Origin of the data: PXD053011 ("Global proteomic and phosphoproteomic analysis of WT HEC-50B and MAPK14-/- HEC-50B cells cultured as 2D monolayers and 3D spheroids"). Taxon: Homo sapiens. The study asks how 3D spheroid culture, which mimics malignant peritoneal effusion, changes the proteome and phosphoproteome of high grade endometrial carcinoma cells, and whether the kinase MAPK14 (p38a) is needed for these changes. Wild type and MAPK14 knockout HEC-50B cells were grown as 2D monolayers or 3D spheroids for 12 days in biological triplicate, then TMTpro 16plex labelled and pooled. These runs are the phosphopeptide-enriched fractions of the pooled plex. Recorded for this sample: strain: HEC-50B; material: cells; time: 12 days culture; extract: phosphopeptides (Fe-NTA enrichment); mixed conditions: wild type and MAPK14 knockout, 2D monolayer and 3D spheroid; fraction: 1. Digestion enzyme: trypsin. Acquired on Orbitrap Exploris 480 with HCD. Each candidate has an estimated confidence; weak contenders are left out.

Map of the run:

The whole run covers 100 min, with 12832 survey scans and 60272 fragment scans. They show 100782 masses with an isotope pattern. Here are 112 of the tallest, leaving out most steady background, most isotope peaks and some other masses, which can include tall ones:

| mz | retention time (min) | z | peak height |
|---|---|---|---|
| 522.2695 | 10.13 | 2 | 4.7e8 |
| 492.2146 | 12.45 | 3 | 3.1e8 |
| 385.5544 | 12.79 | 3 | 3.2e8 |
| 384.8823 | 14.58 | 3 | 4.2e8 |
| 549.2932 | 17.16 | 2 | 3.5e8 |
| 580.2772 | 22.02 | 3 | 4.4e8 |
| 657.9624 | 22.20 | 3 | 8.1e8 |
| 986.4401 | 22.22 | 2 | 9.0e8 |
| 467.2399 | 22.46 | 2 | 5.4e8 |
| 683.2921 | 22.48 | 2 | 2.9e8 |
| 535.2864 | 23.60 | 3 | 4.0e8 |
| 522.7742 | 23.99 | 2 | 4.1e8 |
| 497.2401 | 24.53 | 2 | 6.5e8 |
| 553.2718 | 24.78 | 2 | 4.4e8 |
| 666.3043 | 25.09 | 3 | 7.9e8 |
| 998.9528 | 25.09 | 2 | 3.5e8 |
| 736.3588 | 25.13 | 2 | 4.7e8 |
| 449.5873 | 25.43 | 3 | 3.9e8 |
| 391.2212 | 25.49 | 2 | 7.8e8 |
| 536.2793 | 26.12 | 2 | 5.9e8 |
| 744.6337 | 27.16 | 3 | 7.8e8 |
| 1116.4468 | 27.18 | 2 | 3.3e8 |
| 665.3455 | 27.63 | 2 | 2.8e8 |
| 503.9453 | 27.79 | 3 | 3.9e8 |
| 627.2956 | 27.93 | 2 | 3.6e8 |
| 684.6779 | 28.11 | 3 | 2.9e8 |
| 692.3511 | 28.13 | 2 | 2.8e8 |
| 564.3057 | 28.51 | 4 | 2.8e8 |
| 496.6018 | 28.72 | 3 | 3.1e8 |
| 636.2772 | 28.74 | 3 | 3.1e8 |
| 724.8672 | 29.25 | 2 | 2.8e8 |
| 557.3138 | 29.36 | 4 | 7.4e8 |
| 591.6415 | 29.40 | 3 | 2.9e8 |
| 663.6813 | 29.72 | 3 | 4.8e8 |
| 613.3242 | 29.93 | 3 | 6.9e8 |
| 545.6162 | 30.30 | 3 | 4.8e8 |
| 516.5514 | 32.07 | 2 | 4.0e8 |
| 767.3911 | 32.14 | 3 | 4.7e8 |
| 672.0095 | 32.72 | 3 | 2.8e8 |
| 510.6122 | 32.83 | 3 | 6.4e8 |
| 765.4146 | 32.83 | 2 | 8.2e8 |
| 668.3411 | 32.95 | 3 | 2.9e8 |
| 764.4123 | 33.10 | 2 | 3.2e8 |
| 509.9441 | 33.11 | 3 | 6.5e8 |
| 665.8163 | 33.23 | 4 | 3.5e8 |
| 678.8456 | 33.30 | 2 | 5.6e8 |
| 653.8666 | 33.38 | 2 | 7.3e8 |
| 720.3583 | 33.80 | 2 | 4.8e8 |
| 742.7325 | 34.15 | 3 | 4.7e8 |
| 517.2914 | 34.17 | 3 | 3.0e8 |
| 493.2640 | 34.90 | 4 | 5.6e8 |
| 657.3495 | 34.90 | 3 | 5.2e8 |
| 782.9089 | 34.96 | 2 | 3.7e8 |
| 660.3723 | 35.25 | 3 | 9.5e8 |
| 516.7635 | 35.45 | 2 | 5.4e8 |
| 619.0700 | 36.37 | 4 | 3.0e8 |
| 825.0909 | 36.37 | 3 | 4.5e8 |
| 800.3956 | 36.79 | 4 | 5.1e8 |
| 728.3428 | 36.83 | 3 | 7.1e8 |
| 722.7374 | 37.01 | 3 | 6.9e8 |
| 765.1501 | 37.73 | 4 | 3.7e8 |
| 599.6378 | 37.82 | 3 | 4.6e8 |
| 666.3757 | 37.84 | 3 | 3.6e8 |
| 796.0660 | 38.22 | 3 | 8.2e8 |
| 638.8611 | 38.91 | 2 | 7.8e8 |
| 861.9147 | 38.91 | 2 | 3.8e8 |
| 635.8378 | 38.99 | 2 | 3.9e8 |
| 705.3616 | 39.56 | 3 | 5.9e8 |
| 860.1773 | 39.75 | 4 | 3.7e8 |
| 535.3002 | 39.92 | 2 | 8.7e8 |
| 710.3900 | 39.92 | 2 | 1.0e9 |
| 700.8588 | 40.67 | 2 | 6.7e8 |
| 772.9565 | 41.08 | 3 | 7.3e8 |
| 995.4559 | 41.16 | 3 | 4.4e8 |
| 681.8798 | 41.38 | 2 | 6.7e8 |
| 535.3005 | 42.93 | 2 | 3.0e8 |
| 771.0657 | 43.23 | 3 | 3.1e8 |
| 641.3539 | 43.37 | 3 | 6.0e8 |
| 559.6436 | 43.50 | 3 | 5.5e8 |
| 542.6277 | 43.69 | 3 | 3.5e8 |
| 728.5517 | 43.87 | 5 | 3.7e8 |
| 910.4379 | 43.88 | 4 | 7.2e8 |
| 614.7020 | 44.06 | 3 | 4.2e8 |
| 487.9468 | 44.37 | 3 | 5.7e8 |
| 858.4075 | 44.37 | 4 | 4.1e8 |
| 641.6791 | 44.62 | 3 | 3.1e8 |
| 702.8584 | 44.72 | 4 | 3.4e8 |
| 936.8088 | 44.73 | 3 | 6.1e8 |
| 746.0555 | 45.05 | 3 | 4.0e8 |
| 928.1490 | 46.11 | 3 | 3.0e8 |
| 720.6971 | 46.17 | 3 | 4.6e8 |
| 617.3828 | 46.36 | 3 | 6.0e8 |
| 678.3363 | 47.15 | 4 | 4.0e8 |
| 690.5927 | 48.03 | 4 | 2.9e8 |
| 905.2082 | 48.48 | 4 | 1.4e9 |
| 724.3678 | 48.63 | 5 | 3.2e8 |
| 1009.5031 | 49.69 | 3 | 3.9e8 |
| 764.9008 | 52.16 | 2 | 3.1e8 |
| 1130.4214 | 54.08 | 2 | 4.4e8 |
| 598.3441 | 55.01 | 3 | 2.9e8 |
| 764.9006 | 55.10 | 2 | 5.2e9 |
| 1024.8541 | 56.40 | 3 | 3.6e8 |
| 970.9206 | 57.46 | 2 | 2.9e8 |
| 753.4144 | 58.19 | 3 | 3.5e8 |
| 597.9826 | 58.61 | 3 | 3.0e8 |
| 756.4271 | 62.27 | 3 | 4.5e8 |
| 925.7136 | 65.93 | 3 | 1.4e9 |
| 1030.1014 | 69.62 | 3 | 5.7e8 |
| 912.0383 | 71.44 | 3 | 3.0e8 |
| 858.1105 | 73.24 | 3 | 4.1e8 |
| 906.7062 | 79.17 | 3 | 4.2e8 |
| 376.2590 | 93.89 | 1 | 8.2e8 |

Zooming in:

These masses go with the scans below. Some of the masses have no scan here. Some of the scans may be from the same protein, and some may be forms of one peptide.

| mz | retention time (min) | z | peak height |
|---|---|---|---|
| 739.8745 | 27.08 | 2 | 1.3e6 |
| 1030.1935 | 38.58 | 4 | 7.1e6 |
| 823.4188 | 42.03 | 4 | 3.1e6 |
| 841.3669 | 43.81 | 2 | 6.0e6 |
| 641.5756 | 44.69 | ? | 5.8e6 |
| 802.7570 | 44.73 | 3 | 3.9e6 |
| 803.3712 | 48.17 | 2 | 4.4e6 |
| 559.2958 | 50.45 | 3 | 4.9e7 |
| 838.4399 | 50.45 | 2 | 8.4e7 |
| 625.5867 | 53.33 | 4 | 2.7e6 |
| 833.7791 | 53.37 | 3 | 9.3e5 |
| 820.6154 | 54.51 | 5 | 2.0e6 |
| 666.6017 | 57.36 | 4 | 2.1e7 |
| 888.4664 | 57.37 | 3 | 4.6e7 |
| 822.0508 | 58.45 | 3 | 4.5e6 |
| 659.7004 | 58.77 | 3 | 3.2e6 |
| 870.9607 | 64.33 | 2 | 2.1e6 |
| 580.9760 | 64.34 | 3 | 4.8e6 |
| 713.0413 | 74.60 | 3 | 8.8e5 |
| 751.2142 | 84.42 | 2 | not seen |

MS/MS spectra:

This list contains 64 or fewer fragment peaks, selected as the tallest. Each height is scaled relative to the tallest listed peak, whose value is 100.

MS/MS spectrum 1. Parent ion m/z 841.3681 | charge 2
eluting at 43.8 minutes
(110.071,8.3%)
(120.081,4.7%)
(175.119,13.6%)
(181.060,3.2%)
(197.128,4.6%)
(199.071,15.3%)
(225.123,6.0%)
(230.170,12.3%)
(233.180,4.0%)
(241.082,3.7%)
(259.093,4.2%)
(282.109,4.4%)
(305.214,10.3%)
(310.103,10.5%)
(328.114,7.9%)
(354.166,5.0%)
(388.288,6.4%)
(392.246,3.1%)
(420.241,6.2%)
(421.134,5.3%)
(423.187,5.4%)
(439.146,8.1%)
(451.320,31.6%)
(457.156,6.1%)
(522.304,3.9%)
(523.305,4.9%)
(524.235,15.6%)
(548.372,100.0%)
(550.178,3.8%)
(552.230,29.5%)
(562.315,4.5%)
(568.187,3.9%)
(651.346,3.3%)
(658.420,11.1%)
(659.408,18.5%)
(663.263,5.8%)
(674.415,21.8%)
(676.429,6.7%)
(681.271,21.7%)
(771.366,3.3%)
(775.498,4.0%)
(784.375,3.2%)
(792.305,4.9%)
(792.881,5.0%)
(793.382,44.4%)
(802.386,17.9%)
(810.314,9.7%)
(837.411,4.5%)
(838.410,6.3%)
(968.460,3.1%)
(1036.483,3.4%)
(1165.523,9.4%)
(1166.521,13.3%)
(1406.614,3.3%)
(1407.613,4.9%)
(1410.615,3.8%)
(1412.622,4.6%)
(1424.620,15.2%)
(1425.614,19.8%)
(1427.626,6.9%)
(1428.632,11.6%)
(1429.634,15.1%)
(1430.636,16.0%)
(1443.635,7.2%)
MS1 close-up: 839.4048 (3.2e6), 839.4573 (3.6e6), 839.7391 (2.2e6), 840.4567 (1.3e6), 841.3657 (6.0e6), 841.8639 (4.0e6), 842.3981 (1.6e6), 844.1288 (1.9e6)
Marked peaks: 175.119: y1 +R | 522.304: y4 +FTV | 651.346: y5 +E | 837.411: y7 +GE | 420.241: b1 +(+304.21)-D | 392.246: a1 | 120.081: Imm-F | 305.214: tag ion
Top candidate: (+304.21)-DES(+79.97)EGEEFTVR
Confidence in the match: fair
From: Recombining binding protein suppressor of hairless (RBPJ, Q06330), if the peptide is right

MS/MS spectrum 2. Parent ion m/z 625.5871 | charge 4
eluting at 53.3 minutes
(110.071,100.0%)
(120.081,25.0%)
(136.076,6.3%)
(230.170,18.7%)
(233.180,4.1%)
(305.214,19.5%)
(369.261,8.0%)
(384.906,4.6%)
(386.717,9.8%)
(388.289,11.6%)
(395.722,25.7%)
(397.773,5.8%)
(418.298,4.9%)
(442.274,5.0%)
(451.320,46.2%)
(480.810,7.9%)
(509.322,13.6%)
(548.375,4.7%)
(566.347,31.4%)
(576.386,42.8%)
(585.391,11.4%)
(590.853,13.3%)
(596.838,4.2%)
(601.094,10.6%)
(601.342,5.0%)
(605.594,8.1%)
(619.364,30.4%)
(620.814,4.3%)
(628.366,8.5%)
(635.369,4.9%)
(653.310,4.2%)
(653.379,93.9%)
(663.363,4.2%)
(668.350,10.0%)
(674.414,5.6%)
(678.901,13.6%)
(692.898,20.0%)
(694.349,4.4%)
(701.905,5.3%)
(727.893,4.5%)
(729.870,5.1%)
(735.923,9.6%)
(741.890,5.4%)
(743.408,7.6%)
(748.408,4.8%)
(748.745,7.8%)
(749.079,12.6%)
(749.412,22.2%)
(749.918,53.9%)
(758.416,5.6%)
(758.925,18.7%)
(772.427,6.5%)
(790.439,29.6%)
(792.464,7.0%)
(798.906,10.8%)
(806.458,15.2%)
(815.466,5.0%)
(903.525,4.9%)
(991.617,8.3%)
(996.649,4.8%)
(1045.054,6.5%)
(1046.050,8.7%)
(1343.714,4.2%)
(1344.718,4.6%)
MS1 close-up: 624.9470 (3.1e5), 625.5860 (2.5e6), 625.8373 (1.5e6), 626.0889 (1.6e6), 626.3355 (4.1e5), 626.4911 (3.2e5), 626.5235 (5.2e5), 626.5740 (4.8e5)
Marked peaks: 451.320: y1 +K(+304.21) | 566.347: y2 +D | 653.379: y3 +S | 790.439: y4 +H | 395.722: y4^2+ | 903.525: y5 +L | 369.261: b1^2+ +(+304.21)-K(+304.21) | 397.773: b2^2+ +G | 668.350: b7^2+ | 741.890: b8^2+ +F | 798.906: b9^2+ +N | 635.369: y3-H2O | 772.427: y4-H2O | 386.717: y4-H2O^2+ | 480.810: b4-H3PO4^2+ | 509.322: b5-H3PO4^2+ | 590.853: b6-H3PO4^2+ | 619.364: b7-H3PO4^2+ | 692.898: b8-H3PO4^2+ | 749.918: b9-H3PO4^2+ | 806.458: b10-H3PO4^2+ | 601.094: prec-H3PO4^4+ | 110.071: Imm-H | 120.081: Imm-F | 136.076: Imm-Y | 305.214: tag ion | 601.342: prec-H3PO4^4+ isotope
Top candidate: (+304.21)-K(+304.21)GPS(+79.97)GYGFNLHSDK(+304.21)
Confidence in the match: firm
From: Na(+)/H(+) exchange regulatory cofactor NHE-RF1 (NHERF1, O14745)

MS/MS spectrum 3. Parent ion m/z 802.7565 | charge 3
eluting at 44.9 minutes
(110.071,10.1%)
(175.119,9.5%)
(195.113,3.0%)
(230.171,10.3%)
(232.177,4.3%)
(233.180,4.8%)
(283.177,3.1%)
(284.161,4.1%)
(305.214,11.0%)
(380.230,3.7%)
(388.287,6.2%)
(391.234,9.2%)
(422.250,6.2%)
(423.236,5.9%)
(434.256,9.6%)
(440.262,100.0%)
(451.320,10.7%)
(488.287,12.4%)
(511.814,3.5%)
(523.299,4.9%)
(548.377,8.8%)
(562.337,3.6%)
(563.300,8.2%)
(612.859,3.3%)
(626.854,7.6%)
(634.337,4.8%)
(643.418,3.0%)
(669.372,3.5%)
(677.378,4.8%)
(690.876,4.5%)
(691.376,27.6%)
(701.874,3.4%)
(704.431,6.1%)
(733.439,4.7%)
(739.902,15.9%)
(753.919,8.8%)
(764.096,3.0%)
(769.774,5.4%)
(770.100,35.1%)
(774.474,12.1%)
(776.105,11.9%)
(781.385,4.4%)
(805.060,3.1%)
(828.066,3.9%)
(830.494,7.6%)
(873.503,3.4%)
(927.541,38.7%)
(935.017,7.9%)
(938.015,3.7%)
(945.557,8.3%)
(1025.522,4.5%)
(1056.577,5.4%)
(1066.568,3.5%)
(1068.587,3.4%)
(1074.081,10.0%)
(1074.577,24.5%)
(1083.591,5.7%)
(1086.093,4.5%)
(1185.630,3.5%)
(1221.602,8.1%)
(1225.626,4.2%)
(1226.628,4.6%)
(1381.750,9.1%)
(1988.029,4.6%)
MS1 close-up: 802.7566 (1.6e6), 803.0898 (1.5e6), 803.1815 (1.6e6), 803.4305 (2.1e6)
Marked peaks: 175.119: y1 +R | 440.262: y4 +PPA | 1025.522: y9 | 434.256: b1 +(+304.21)-E | 563.300: b2 +E | 634.337: b3 +A | 562.337: b5^2+ +GK(+304.21) | 626.854: b6^2+ +E | 1381.750: b7 +E | 691.376: b7^2+ | 739.902: b8^2+ +P | 422.250: y4-H2O | 423.236: y4-NH3 | 523.299: y5-H3PO4 | 733.439: y7-H3PO4 | 830.494: y8-H3PO4 | 927.541: y9-H3PO4 | 1056.577: y10-H3PO4 | 1185.630: y11-H3PO4 | 873.503: y14-H3PO4^2+ | 938.015: y15-H3PO4^2+ | 935.017: b12-H3PO4^2+ | 770.100: prec-H3PO4^3+ | 195.113: int. PP | 305.214: tag ion
Top candidate: (+304.21)-EEAGK(+304.21)EEPPPLT(+79.97)PPAR
Confidence in the match: firm
From: 182 kDa tankyrase-1-binding protein (TNKS1BP1, Q9C0C2)

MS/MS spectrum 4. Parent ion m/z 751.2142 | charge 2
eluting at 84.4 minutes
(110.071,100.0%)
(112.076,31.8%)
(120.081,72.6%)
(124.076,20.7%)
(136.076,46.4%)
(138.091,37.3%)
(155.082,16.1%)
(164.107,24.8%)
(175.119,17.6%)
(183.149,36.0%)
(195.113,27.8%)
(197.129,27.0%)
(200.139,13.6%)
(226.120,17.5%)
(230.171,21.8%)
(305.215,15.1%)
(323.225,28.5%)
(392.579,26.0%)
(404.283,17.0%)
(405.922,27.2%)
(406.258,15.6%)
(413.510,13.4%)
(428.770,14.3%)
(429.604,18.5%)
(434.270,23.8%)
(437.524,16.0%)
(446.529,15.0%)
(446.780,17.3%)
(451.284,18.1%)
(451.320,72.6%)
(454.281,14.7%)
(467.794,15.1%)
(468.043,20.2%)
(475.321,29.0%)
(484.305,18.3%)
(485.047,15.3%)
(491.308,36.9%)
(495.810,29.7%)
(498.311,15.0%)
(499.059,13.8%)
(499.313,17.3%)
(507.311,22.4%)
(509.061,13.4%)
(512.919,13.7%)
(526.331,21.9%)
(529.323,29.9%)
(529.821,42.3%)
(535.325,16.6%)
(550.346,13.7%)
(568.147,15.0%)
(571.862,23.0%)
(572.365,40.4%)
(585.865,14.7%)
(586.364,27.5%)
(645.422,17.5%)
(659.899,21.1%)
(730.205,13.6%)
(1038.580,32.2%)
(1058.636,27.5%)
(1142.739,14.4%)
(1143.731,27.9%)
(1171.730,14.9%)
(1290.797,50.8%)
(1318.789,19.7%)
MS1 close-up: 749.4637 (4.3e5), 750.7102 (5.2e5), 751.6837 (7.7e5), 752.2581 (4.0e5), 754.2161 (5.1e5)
Marked peaks: no assignments
Top candidate: none found

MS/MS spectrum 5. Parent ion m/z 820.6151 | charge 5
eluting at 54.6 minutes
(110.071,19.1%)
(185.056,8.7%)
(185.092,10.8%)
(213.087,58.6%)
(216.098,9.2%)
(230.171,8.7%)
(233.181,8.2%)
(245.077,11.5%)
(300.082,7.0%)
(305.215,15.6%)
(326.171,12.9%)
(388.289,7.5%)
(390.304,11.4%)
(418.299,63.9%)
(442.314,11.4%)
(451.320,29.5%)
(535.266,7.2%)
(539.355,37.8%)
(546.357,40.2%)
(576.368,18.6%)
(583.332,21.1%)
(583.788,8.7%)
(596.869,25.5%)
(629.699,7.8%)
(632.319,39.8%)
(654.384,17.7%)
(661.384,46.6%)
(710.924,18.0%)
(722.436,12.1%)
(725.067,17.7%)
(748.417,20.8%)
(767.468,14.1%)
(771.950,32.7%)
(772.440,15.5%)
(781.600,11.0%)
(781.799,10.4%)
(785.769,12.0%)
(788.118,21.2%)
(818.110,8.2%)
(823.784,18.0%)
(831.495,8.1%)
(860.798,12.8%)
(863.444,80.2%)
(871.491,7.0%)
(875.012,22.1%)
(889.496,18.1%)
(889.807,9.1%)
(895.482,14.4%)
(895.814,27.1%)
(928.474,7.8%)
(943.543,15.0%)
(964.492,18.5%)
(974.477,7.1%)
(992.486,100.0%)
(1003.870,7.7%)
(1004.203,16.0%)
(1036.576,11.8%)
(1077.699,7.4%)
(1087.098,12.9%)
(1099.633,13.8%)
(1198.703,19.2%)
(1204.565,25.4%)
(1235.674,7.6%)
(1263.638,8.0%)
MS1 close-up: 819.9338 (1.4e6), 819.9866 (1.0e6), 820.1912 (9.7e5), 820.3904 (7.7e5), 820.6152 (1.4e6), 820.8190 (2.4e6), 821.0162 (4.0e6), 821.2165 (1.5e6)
Marked peaks: 451.320: y1 +K(+304.21) | 442.314: y2^2+ +K(+304.21) | 1077.699: y4 +GH | 539.355: y4^2+ | 596.869: y5^2+ +D | 654.384: y6^2+ +D | 710.924: y7^2+ +L | 767.468: y8^2+ +L | 831.495: y9^2+ +Q | 875.012: y10^2+ +S | 943.543: y11^2+ +H | 1036.576: y13^2+ +GE | 1087.098: y14^2+ +T | 725.067: y14^3+ | 418.299: b1 +(+304.21)-I | 546.357: b2 +Q | 661.384: b3 +D | 748.417: b4 +S | 863.444: b5 +D | 992.486: b6 +E | 1204.565: b8 +PD | 1235.674: y17-NH3^2+ | 974.477: b6-H2O | 390.304: a1 | 964.492: a6 | 185.092: int. PD-CO | 213.087: int. PD | 216.098: int. SQ | 245.077: int. DE | 326.171: int. PDL | 110.071: Imm-H | 305.215: tag ion
Top candidate: (+304.21)-IQDSDEPDLS(+79.97)QNSITGEHSQLLDDGHK(+304.21)K(+304.21)
Confidence in the match: tentative
Alternatives: (+304.21)-IQDSDEPDLSQNS(+79.97)ITGEHSQLLDDGHK(+304.21)K(+304.21) - tentative
From: Isoform 2 of Solute carrier family 12 member 6 (SLC12A6, Q9UHW9-2)

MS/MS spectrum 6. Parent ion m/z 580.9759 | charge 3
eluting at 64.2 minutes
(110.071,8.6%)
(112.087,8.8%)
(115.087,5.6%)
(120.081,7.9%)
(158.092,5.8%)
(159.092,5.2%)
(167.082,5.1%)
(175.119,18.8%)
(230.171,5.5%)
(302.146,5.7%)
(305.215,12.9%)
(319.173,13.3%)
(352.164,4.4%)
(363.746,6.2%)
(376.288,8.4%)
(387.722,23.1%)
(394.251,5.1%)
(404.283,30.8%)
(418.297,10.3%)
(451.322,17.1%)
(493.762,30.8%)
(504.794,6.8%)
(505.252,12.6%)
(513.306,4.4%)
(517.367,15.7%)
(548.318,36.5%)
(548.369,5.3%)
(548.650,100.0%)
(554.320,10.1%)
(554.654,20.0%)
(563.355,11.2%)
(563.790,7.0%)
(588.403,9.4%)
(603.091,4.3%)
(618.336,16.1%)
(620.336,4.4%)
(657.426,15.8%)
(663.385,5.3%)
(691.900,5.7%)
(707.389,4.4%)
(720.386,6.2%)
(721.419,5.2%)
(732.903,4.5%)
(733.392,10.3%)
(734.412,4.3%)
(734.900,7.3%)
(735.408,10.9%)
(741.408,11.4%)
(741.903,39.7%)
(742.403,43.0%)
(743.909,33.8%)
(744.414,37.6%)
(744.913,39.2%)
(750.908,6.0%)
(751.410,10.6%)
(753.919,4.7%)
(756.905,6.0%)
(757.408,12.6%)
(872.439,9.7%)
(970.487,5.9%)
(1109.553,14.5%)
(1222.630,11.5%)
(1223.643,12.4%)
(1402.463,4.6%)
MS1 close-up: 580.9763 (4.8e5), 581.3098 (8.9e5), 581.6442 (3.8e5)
Marked peaks: 175.119: y1 +R | 319.173: y3 +GS | 505.252: y4 +W | 618.336: y5 +L | 387.722: y6^2+ +R | 493.762: y8^2+ +PD | 404.283: b1 +(+304.21)-V | 517.367: b2 +L | 588.403: b3 +A | 158.092: y1-NH3 | 302.146: y3-NH3 | 757.408: y6-NH3 | 872.439: y7-NH3 | 563.790: y10-H3PO4^2+ | 620.336: y11-H3PO4^2+ | 657.426: b4-H3PO4 | 513.306: b7-H3PO4^2+ | 376.288: a1 | 548.318: prec-H3PO4^3+ | 112.087: Imm-R-NH3 | 159.092: Imm-W | 305.215: tag ion
Top candidate: (+304.21)-VLAS(+79.97)PDRLWGSR
Confidence in the match: firm
From: 182 kDa tankyrase-1-binding protein (TNKS1BP1, Q9C0C2)

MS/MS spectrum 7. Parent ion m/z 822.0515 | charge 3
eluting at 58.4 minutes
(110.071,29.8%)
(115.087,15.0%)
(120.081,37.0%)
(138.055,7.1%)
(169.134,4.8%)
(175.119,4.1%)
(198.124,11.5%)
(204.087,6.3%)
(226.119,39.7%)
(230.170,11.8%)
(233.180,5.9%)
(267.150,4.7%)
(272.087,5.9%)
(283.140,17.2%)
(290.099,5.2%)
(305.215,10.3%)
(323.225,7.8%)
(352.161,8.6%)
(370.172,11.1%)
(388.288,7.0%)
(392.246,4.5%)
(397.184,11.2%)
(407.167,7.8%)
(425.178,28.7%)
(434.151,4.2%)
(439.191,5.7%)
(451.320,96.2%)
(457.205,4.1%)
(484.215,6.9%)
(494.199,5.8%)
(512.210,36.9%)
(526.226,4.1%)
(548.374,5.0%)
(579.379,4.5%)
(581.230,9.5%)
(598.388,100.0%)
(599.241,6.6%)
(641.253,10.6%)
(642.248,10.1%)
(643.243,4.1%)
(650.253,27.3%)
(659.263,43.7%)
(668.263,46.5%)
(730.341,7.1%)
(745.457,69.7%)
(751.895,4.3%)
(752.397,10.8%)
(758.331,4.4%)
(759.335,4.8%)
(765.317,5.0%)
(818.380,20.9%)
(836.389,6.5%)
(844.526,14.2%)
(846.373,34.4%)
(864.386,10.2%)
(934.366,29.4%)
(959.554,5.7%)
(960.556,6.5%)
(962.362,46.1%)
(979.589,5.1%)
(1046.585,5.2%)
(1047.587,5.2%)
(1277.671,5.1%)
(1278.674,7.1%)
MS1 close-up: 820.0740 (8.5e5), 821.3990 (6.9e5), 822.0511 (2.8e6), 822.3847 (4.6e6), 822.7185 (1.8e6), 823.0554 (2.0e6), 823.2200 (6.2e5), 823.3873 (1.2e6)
Marked peaks: 451.320: y1 +K(+304.21) | 598.388: y2 +F | 745.457: y3 +F | 844.526: y4 +V | 959.554: y5 +D | 1046.585: y6 +S | 1277.671: y9 +GSS | 751.895: y11^2+ +PQ | 425.178: b4 | 512.210: b5 +S | 599.241: b6 +S | 962.362: b9 +S(+79.97)PV | 407.167: b4-H2O | 204.087: b4-H2O^2+ | 494.199: b5-H2O | 581.230: b6-H2O | 668.263: b7-H3PO4 | 765.317: b8-H3PO4 | 864.386: b9-H3PO4 | 397.184: a4 | 484.215: a5 | 934.366: a9 | 198.124: int. PQ-CO | 226.119: int. PQ | 272.087: int. SSD-H2O | 283.140: int. PQG | 290.099: int. SSD | 370.172: int. PQGS | 457.205: int. PQGSS | 110.071: Imm-H | 120.081: Imm-F | 305.215: tag ion | 960.556: y5 isotope | 1047.587: y6 isotope | 1278.674: y9 isotope
Top candidate: (+42.01)-ASSHSSS(+79.97)PVPQGSSSDVFFK(+304.21)
Confidence in the match: good
From: Vacuolar protein sorting-associated protein 54 (VPS54, Q9P1Q0)

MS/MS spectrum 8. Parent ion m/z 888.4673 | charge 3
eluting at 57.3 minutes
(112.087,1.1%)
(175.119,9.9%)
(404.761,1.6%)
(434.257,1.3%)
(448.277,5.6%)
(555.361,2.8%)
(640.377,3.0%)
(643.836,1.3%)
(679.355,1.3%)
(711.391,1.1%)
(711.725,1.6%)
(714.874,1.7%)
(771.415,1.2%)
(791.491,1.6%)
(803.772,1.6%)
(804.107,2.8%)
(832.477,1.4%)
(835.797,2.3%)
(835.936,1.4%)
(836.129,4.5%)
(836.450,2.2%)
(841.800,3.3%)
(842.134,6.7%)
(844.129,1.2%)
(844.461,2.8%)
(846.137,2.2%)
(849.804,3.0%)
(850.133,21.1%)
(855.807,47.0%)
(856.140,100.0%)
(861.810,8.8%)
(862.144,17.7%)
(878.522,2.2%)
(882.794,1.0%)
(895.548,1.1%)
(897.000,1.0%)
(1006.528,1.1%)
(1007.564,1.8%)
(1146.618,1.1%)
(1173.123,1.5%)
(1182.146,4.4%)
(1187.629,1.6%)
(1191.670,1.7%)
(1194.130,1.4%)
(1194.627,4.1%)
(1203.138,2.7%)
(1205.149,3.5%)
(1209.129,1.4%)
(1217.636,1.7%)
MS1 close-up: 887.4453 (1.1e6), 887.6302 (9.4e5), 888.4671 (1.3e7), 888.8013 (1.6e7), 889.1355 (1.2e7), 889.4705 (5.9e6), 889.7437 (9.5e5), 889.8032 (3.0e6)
Marked peaks: 175.119: y1 +R | 555.361: y5 | 404.761: y7^2+ +PR | 895.548: y8 +S | 448.277: y8^2+ | 640.377: y12^2+ | 832.477: y16^2+ | 897.000: y17^2+ +E | 434.257: b1 +(+304.21)-E | 791.491: y7-NH3 | 878.522: y8-NH3 | 1007.564: y9-NH3 | 643.836: b9-H3PO4^2+ | 679.355: b10-H3PO4^2+ | 714.874: b11-H3PO4^2+ | 771.415: b12-H3PO4^2+ | 835.936: b13-H3PO4^2+ | 1146.618: b19-H3PO4^2+ | 855.807: prec-H3PO4^3+ | 882.794: prec-NH3^3+ | 112.087: Imm-R-NH3 | 856.140: prec-H3PO4^3+ isotope
Top candidate: (+304.21)-ENS(+79.97)REALAEAALESPRPALVR
Confidence in the match: firm
From: Na(+)/H(+) exchange regulatory cofactor NHE-RF1 (NHERF1, O14745)

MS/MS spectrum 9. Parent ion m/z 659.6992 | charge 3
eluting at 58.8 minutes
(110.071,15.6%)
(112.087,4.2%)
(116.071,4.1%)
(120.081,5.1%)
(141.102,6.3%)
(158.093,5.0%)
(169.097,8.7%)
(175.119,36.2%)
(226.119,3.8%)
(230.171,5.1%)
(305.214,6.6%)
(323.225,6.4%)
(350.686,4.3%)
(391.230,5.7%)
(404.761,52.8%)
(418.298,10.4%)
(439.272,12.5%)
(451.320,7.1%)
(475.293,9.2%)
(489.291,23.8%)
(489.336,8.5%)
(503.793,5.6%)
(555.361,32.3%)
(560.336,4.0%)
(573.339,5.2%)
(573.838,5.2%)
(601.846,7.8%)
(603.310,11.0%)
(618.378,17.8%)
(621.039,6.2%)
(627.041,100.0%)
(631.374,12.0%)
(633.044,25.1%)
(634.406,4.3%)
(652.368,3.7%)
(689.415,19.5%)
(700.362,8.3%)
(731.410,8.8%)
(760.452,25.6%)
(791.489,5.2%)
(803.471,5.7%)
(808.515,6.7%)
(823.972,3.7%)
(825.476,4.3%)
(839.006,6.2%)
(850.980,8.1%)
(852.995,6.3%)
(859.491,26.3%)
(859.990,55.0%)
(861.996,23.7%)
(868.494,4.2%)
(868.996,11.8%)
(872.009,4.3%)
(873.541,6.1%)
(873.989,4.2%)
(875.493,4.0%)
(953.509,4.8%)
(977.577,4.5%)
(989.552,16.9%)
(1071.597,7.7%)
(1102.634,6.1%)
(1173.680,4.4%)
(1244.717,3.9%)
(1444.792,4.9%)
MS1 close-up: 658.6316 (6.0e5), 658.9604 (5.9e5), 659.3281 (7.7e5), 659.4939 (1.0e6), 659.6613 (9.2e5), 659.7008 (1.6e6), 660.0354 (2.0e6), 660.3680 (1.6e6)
Relative to scan 8, the neutral mass is about 686.30 Da lighter. Recurring here: that scan's y1, y5 and y7^2+.
Marked peaks: 175.119: y1 +R | 555.361: y5 | 808.515: y7 +PR | 404.761: y7^2+ | 418.298: b1 +(+304.21)-L | 489.336: b2 +A | 618.378: b3 +E | 689.415: b4 +A | 760.452: b5 +A | 873.541: b6 +L | 158.093: y1-NH3 | 791.489: y7-NH3 | 439.272: y8-H3PO4^2+ | 503.793: y9-H3PO4^2+ | 560.336: y10-H3PO4^2+ | 631.374: y12-H3PO4^2+ | 731.410: y14-H3PO4^2+ | 1071.597: b8-H3PO4 | 803.471: b13-H3PO4^2+ | 852.995: b14-H3PO4^2+ | 627.041: prec-H3PO4^3+ | 141.102: int. PA-CO | 169.097: int. PA | 634.406: int. PRPALV | 112.087: Imm-R-NH3 | 305.214: tag ion
Top candidate: (+304.21)-LAEAALES(+79.97)PRPALVR
Confidence in the match: firm
From: Na(+)/H(+) exchange regulatory cofactor NHE-RF1 (NHERF1, O14745)

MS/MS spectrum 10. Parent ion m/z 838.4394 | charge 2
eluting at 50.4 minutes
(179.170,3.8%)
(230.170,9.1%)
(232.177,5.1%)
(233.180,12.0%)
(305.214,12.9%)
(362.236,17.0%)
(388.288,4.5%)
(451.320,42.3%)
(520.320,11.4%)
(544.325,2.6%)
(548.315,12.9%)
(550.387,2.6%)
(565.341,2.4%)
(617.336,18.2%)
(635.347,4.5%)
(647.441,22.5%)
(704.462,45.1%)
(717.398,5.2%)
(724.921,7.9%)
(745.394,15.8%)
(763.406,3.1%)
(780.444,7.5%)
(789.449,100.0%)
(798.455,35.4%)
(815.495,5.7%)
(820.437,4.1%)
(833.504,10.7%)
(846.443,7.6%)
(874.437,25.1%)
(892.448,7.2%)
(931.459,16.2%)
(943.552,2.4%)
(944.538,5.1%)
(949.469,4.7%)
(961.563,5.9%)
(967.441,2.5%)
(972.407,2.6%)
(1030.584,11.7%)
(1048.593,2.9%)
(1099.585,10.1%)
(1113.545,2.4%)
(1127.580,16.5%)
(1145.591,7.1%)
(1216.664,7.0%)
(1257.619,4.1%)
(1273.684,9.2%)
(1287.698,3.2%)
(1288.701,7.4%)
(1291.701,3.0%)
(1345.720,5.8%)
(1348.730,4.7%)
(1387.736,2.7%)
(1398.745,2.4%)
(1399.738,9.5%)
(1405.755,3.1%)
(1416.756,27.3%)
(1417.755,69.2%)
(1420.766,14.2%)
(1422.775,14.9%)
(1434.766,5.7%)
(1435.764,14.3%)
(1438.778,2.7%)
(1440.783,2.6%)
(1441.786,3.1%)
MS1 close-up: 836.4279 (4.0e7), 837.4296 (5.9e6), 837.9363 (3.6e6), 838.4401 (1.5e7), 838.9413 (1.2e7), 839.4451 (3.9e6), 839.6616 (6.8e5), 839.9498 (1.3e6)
Marked peaks: 451.320: y1 +K(+304.21) | 550.387: y2 +V | 647.441: y3 +P | 704.462: y4 +G | 833.504: y5 +E | 961.563: y6 +Q | 362.236: b1 +(+304.21)-G | 548.315: b2 +W | 972.407: b5 +S(+79.97)QE | 815.495: y5-H2O | 943.552: y6-H2O | 944.538: y6-NH3 | 1030.584: y7-H3PO4 | 1216.664: y8-H3PO4 | 617.336: b3-H3PO4 | 745.394: b4-H3PO4 | 874.437: b5-H3PO4 | 931.459: b6-H3PO4 | 1127.580: b8-H3PO4 | 520.320: a2 | 789.449: prec-H3PO4^2+ | 305.214: tag ion
Top candidate: (+304.21)-GWS(+79.97)QEGPVK(+304.21)
Confidence in the match: firm
From: 182 kDa tankyrase-1-binding protein (TNKS1BP1, Q9C0C2)

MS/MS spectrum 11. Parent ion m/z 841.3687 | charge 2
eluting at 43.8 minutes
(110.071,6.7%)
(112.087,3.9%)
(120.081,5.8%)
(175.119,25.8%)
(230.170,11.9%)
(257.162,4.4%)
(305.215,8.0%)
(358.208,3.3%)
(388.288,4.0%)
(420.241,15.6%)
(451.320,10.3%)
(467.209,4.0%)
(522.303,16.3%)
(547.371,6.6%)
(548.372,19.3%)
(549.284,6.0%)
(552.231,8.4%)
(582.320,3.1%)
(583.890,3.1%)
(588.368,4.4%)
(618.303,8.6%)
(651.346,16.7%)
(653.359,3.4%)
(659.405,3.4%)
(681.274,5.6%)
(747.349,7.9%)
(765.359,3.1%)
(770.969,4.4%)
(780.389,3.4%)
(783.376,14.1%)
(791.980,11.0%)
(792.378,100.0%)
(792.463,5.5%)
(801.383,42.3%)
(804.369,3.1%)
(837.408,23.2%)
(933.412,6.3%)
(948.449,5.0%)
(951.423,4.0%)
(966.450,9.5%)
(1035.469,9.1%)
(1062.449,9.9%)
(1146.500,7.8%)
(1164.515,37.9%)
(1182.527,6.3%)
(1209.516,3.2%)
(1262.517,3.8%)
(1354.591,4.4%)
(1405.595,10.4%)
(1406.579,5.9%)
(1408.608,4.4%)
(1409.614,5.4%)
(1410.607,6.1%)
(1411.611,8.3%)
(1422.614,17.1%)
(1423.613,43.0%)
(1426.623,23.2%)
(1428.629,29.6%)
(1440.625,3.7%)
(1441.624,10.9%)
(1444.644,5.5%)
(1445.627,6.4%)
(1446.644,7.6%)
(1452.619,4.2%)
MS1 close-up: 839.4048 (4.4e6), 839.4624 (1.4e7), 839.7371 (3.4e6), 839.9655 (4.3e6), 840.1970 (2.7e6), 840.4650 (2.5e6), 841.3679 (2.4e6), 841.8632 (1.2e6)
Marked peaks: 175.119: y1 +R | 522.303: y4 +FTV | 651.346: y5 +E | 780.389: y6 +E | 837.408: y7 +G | 966.450: y8 +E | 420.241: b1 +(+304.21)-D | 549.284: b2 +E | 257.162: y2-NH3 | 358.208: y3-NH3 | 948.449: y8-H2O | 1035.469: y9-H3PO4 | 1164.515: y10-H3PO4 | 618.303: b3-H3PO4 | 747.349: b4-H3PO4 | 804.369: b5-H3PO4 | 933.412: b6-H3PO4 | 1062.449: b7-H3PO4 | 1209.516: b8-H3PO4 | 792.378: prec-H3PO4^2+ | 112.087: Imm-R-NH3 | 120.081: Imm-F | 305.215: tag ion
Top candidate: (+304.21)-DES(+79.97)EGEEFTVR
Confidence in the match: firm
From: Recombining binding protein suppressor of hairless (RBPJ, Q06330)

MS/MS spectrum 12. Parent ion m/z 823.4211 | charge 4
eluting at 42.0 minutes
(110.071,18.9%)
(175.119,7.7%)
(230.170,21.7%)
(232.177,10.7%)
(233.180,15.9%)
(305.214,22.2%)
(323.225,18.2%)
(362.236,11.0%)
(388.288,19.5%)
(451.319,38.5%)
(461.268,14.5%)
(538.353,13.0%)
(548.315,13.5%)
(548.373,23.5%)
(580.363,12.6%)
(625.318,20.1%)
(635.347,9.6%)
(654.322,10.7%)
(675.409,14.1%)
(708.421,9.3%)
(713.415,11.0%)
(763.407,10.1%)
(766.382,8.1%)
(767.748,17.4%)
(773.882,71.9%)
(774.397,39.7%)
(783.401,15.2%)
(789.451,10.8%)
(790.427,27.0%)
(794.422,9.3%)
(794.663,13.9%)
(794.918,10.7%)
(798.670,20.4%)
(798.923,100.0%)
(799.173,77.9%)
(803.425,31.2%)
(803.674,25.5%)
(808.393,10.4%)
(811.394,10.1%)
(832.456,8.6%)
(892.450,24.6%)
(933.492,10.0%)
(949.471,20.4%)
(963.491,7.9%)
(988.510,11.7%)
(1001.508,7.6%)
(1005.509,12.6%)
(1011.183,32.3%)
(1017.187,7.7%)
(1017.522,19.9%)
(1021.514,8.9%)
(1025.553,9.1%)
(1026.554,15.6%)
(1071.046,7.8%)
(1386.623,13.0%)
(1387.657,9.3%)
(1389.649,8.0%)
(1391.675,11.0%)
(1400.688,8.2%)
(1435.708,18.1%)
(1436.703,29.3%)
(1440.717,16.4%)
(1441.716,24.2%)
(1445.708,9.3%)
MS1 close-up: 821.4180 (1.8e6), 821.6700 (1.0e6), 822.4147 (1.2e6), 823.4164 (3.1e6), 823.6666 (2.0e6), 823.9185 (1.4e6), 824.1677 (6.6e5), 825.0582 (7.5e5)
Against scan 10, the neutral mass is about 1614.79 Da heavier. Recurring here: that scan's b1, b2 and y1.
Marked peaks: 451.319: y1 +K(+304.21) | 538.353: y2 +S | 675.409: y3 +H | 933.492: y5 +EE | 625.318: y7^2+ +C(+57.02)R | 773.882: y10^2+ +PAE | 362.236: b1 +(+304.21)-G | 548.315: b2 +W | 635.347: b3 +S | 763.407: b4 +Q | 892.450: b5 +E | 949.471: b6 +G | 789.451: b9^2+ +PVK(+304.21) | 1021.514: b13^2+ | 808.393: y11-H3PO4^2+ | 798.923: prec-H3PO4^4+ | 110.071: Imm-H | 305.214: tag ion | 799.173: prec-H3PO4^4+ isotope
Top candidate: (+304.21)-GWSQEGPVK(+304.21)S(+79.97)PAEC(+57.02)REEHSK(+304.21)
Confidence in the match: good
From: 182 kDa tankyrase-1-binding protein (TNKS1BP1, Q9C0C2)

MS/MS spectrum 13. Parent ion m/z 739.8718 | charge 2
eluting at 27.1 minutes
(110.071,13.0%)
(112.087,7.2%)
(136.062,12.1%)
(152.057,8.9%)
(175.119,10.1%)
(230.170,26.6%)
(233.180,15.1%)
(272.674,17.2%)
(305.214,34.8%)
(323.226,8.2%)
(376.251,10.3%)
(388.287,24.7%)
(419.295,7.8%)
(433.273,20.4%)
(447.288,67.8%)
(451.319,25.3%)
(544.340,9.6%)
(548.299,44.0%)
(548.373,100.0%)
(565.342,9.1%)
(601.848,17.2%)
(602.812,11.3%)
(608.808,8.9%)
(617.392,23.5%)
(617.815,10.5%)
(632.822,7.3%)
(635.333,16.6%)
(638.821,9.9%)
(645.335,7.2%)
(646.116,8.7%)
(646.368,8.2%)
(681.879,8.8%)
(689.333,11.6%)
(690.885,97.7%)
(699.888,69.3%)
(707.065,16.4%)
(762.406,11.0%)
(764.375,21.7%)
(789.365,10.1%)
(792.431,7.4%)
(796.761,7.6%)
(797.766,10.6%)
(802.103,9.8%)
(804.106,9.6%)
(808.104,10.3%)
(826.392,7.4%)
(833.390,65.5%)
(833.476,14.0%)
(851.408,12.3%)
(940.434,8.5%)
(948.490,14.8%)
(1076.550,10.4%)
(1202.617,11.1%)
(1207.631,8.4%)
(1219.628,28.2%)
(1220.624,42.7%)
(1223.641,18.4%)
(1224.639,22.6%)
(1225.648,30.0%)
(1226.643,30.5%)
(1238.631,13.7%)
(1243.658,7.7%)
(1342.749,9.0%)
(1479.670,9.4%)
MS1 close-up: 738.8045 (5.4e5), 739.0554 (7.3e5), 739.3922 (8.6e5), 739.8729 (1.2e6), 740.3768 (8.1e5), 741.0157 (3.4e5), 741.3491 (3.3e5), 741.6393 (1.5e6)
Marked peaks: 451.319: y1 +K(+304.21) | 548.373: y2 +P | 433.273: b1 +(+304.21)-Q | 548.299: b2 +D | 635.333: b3 +S | 764.375: b4 +E | 617.392: y3-H3PO4 | 833.476: y5-H3PO4 | 948.490: y6-H3PO4 | 833.390: b5-H3PO4 | 690.885: prec-H3PO4^2+ | 305.214: tag ion
Top candidate: (+304.21)-QDSES(+79.97)PK(+304.21)
Confidence in the match: firm
From: Zinc finger protein 800 (ZNF800, Q2TB10)

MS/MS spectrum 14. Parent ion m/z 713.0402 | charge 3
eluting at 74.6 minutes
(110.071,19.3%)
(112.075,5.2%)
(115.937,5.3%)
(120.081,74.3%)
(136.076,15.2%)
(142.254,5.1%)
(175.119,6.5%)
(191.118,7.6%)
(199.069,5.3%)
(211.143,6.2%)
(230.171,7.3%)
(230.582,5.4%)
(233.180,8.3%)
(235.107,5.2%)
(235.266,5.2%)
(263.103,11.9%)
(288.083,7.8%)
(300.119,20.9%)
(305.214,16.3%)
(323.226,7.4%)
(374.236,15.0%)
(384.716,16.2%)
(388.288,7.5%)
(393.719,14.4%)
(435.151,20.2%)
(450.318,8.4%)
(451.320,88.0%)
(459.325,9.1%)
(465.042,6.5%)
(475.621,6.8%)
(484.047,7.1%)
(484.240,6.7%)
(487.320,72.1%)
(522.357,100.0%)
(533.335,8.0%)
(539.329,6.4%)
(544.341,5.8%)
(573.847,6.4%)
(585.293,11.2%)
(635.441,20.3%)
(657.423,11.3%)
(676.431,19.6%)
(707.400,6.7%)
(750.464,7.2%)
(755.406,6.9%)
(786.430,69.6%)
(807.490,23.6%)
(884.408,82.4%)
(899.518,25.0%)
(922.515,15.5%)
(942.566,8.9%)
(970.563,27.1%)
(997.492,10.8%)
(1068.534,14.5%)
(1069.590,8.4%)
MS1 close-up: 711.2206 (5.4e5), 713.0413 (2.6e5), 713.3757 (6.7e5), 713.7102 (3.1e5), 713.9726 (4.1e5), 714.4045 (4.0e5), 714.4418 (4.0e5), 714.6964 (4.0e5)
Marked peaks: 451.320: y1 +K(+304.21) | 522.357: y2 +A | 635.441: y3 +L | 750.464: y4 +D | 807.490: y5 +G | 922.515: y6 +N(+0.98) | 1069.590: y7 +F | 585.293: b2 +(+304.21)-S(+79.97)L | 884.408: b5 +PSD | 997.492: b6 +L | 1068.534: b7 +A | 487.320: b2-H3PO4 | 786.430: b5-H3PO4 | 899.518: b6-H3PO4 | 211.143: int. LP | 235.107: int. FN(+0.98)-CO | 263.103: int. FN(+0.98) | 288.083: int. N(+0.98)GD | 300.119: int. PSD | 435.151: int. FN(+0.98)GD | 484.240: int. PSDLA | 120.081: Imm-F | 305.214: tag ion
Top candidate: (+304.21)-S(+79.97)LPSDLAFN(+0.98)GDLAK(+304.21)
Confidence in the match: good
From: 182 kDa tankyrase-1-binding protein (TNKS1BP1, Q9C0C2)

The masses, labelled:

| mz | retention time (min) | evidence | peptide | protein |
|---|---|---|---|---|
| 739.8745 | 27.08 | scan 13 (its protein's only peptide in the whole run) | (+304.21)-QDSES(+79.97)PK(+304.21) | ZNF800 (rests on one peptide) |
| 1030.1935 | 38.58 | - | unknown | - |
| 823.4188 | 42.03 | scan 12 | (+304.21)-GWSQEGPVK(+304.21)S(+79.97)PAEC(+57.02)REEHSK(+304.21) | TNKS1BP1 |
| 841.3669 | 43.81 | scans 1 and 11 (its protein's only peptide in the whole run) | (+304.21)-DES(+79.97)EGEEFTVR | RBPJ (rests on one peptide) |
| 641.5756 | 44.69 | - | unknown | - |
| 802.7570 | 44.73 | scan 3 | (+304.21)-EEAGK(+304.21)EEPPPLT(+79.97)PPAR | TNKS1BP1 |
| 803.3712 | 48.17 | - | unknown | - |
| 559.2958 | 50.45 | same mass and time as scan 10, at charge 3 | (+304.21)-GWS(+79.97)QEGPVK(+304.21) | TNKS1BP1 |
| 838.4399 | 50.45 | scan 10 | (+304.21)-GWS(+79.97)QEGPVK(+304.21) | TNKS1BP1 |
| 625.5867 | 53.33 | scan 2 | (+304.21)-K(+304.21)GPS(+79.97)GYGFNLHSDK(+304.21) | NHERF1 |
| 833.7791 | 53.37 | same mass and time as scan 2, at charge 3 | (+304.21)-K(+304.21)GPS(+79.97)GYGFNLHSDK(+304.21) | NHERF1 |
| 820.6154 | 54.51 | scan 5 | (+304.21)-IQDSDEPDLS(+79.97)QNSITGEHSQLLDDGHK(+304.21)K(+304.21) (site uncertain) | SLC12A6 |
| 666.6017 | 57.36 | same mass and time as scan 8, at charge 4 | (+304.21)-ENS(+79.97)REALAEAALESPRPALVR | NHERF1 |
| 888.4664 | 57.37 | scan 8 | (+304.21)-ENS(+79.97)REALAEAALESPRPALVR | NHERF1 |
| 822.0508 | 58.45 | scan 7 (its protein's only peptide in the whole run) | (+42.01)-ASSHSSS(+79.97)PVPQGSSSDVFFK(+304.21) | VPS54 (rests on one peptide) |
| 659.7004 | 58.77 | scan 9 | (+304.21)-LAEAALES(+79.97)PRPALVR | NHERF1 |
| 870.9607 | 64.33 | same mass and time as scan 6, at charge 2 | (+304.21)-VLAS(+79.97)PDRLWGSR | TNKS1BP1 |
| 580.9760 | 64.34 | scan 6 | (+304.21)-VLAS(+79.97)PDRLWGSR | TNKS1BP1 |
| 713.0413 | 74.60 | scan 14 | (+304.21)-S(+79.97)LPSDLAFN(+0.98)GDLAK(+304.21) | TNKS1BP1 |
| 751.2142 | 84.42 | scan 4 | unknown | - |

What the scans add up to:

- Scans 2, 8 and 9: 3 peptides of Na(+)/H(+) exchange regulatory cofactor NHE-RF1 (NHERF1, O14745). These scans cover residues 159-172 and 267-287 of its 358 residues.
- Scans 3, 6, 10, 12 and 14: 5 peptides of 182 kDa tankyrase-1-binding protein (TNKS1BP1, Q9C0C2). These scans cover residues 120-135, 175-186, 219-238 and 244-257 of its 1729 residues.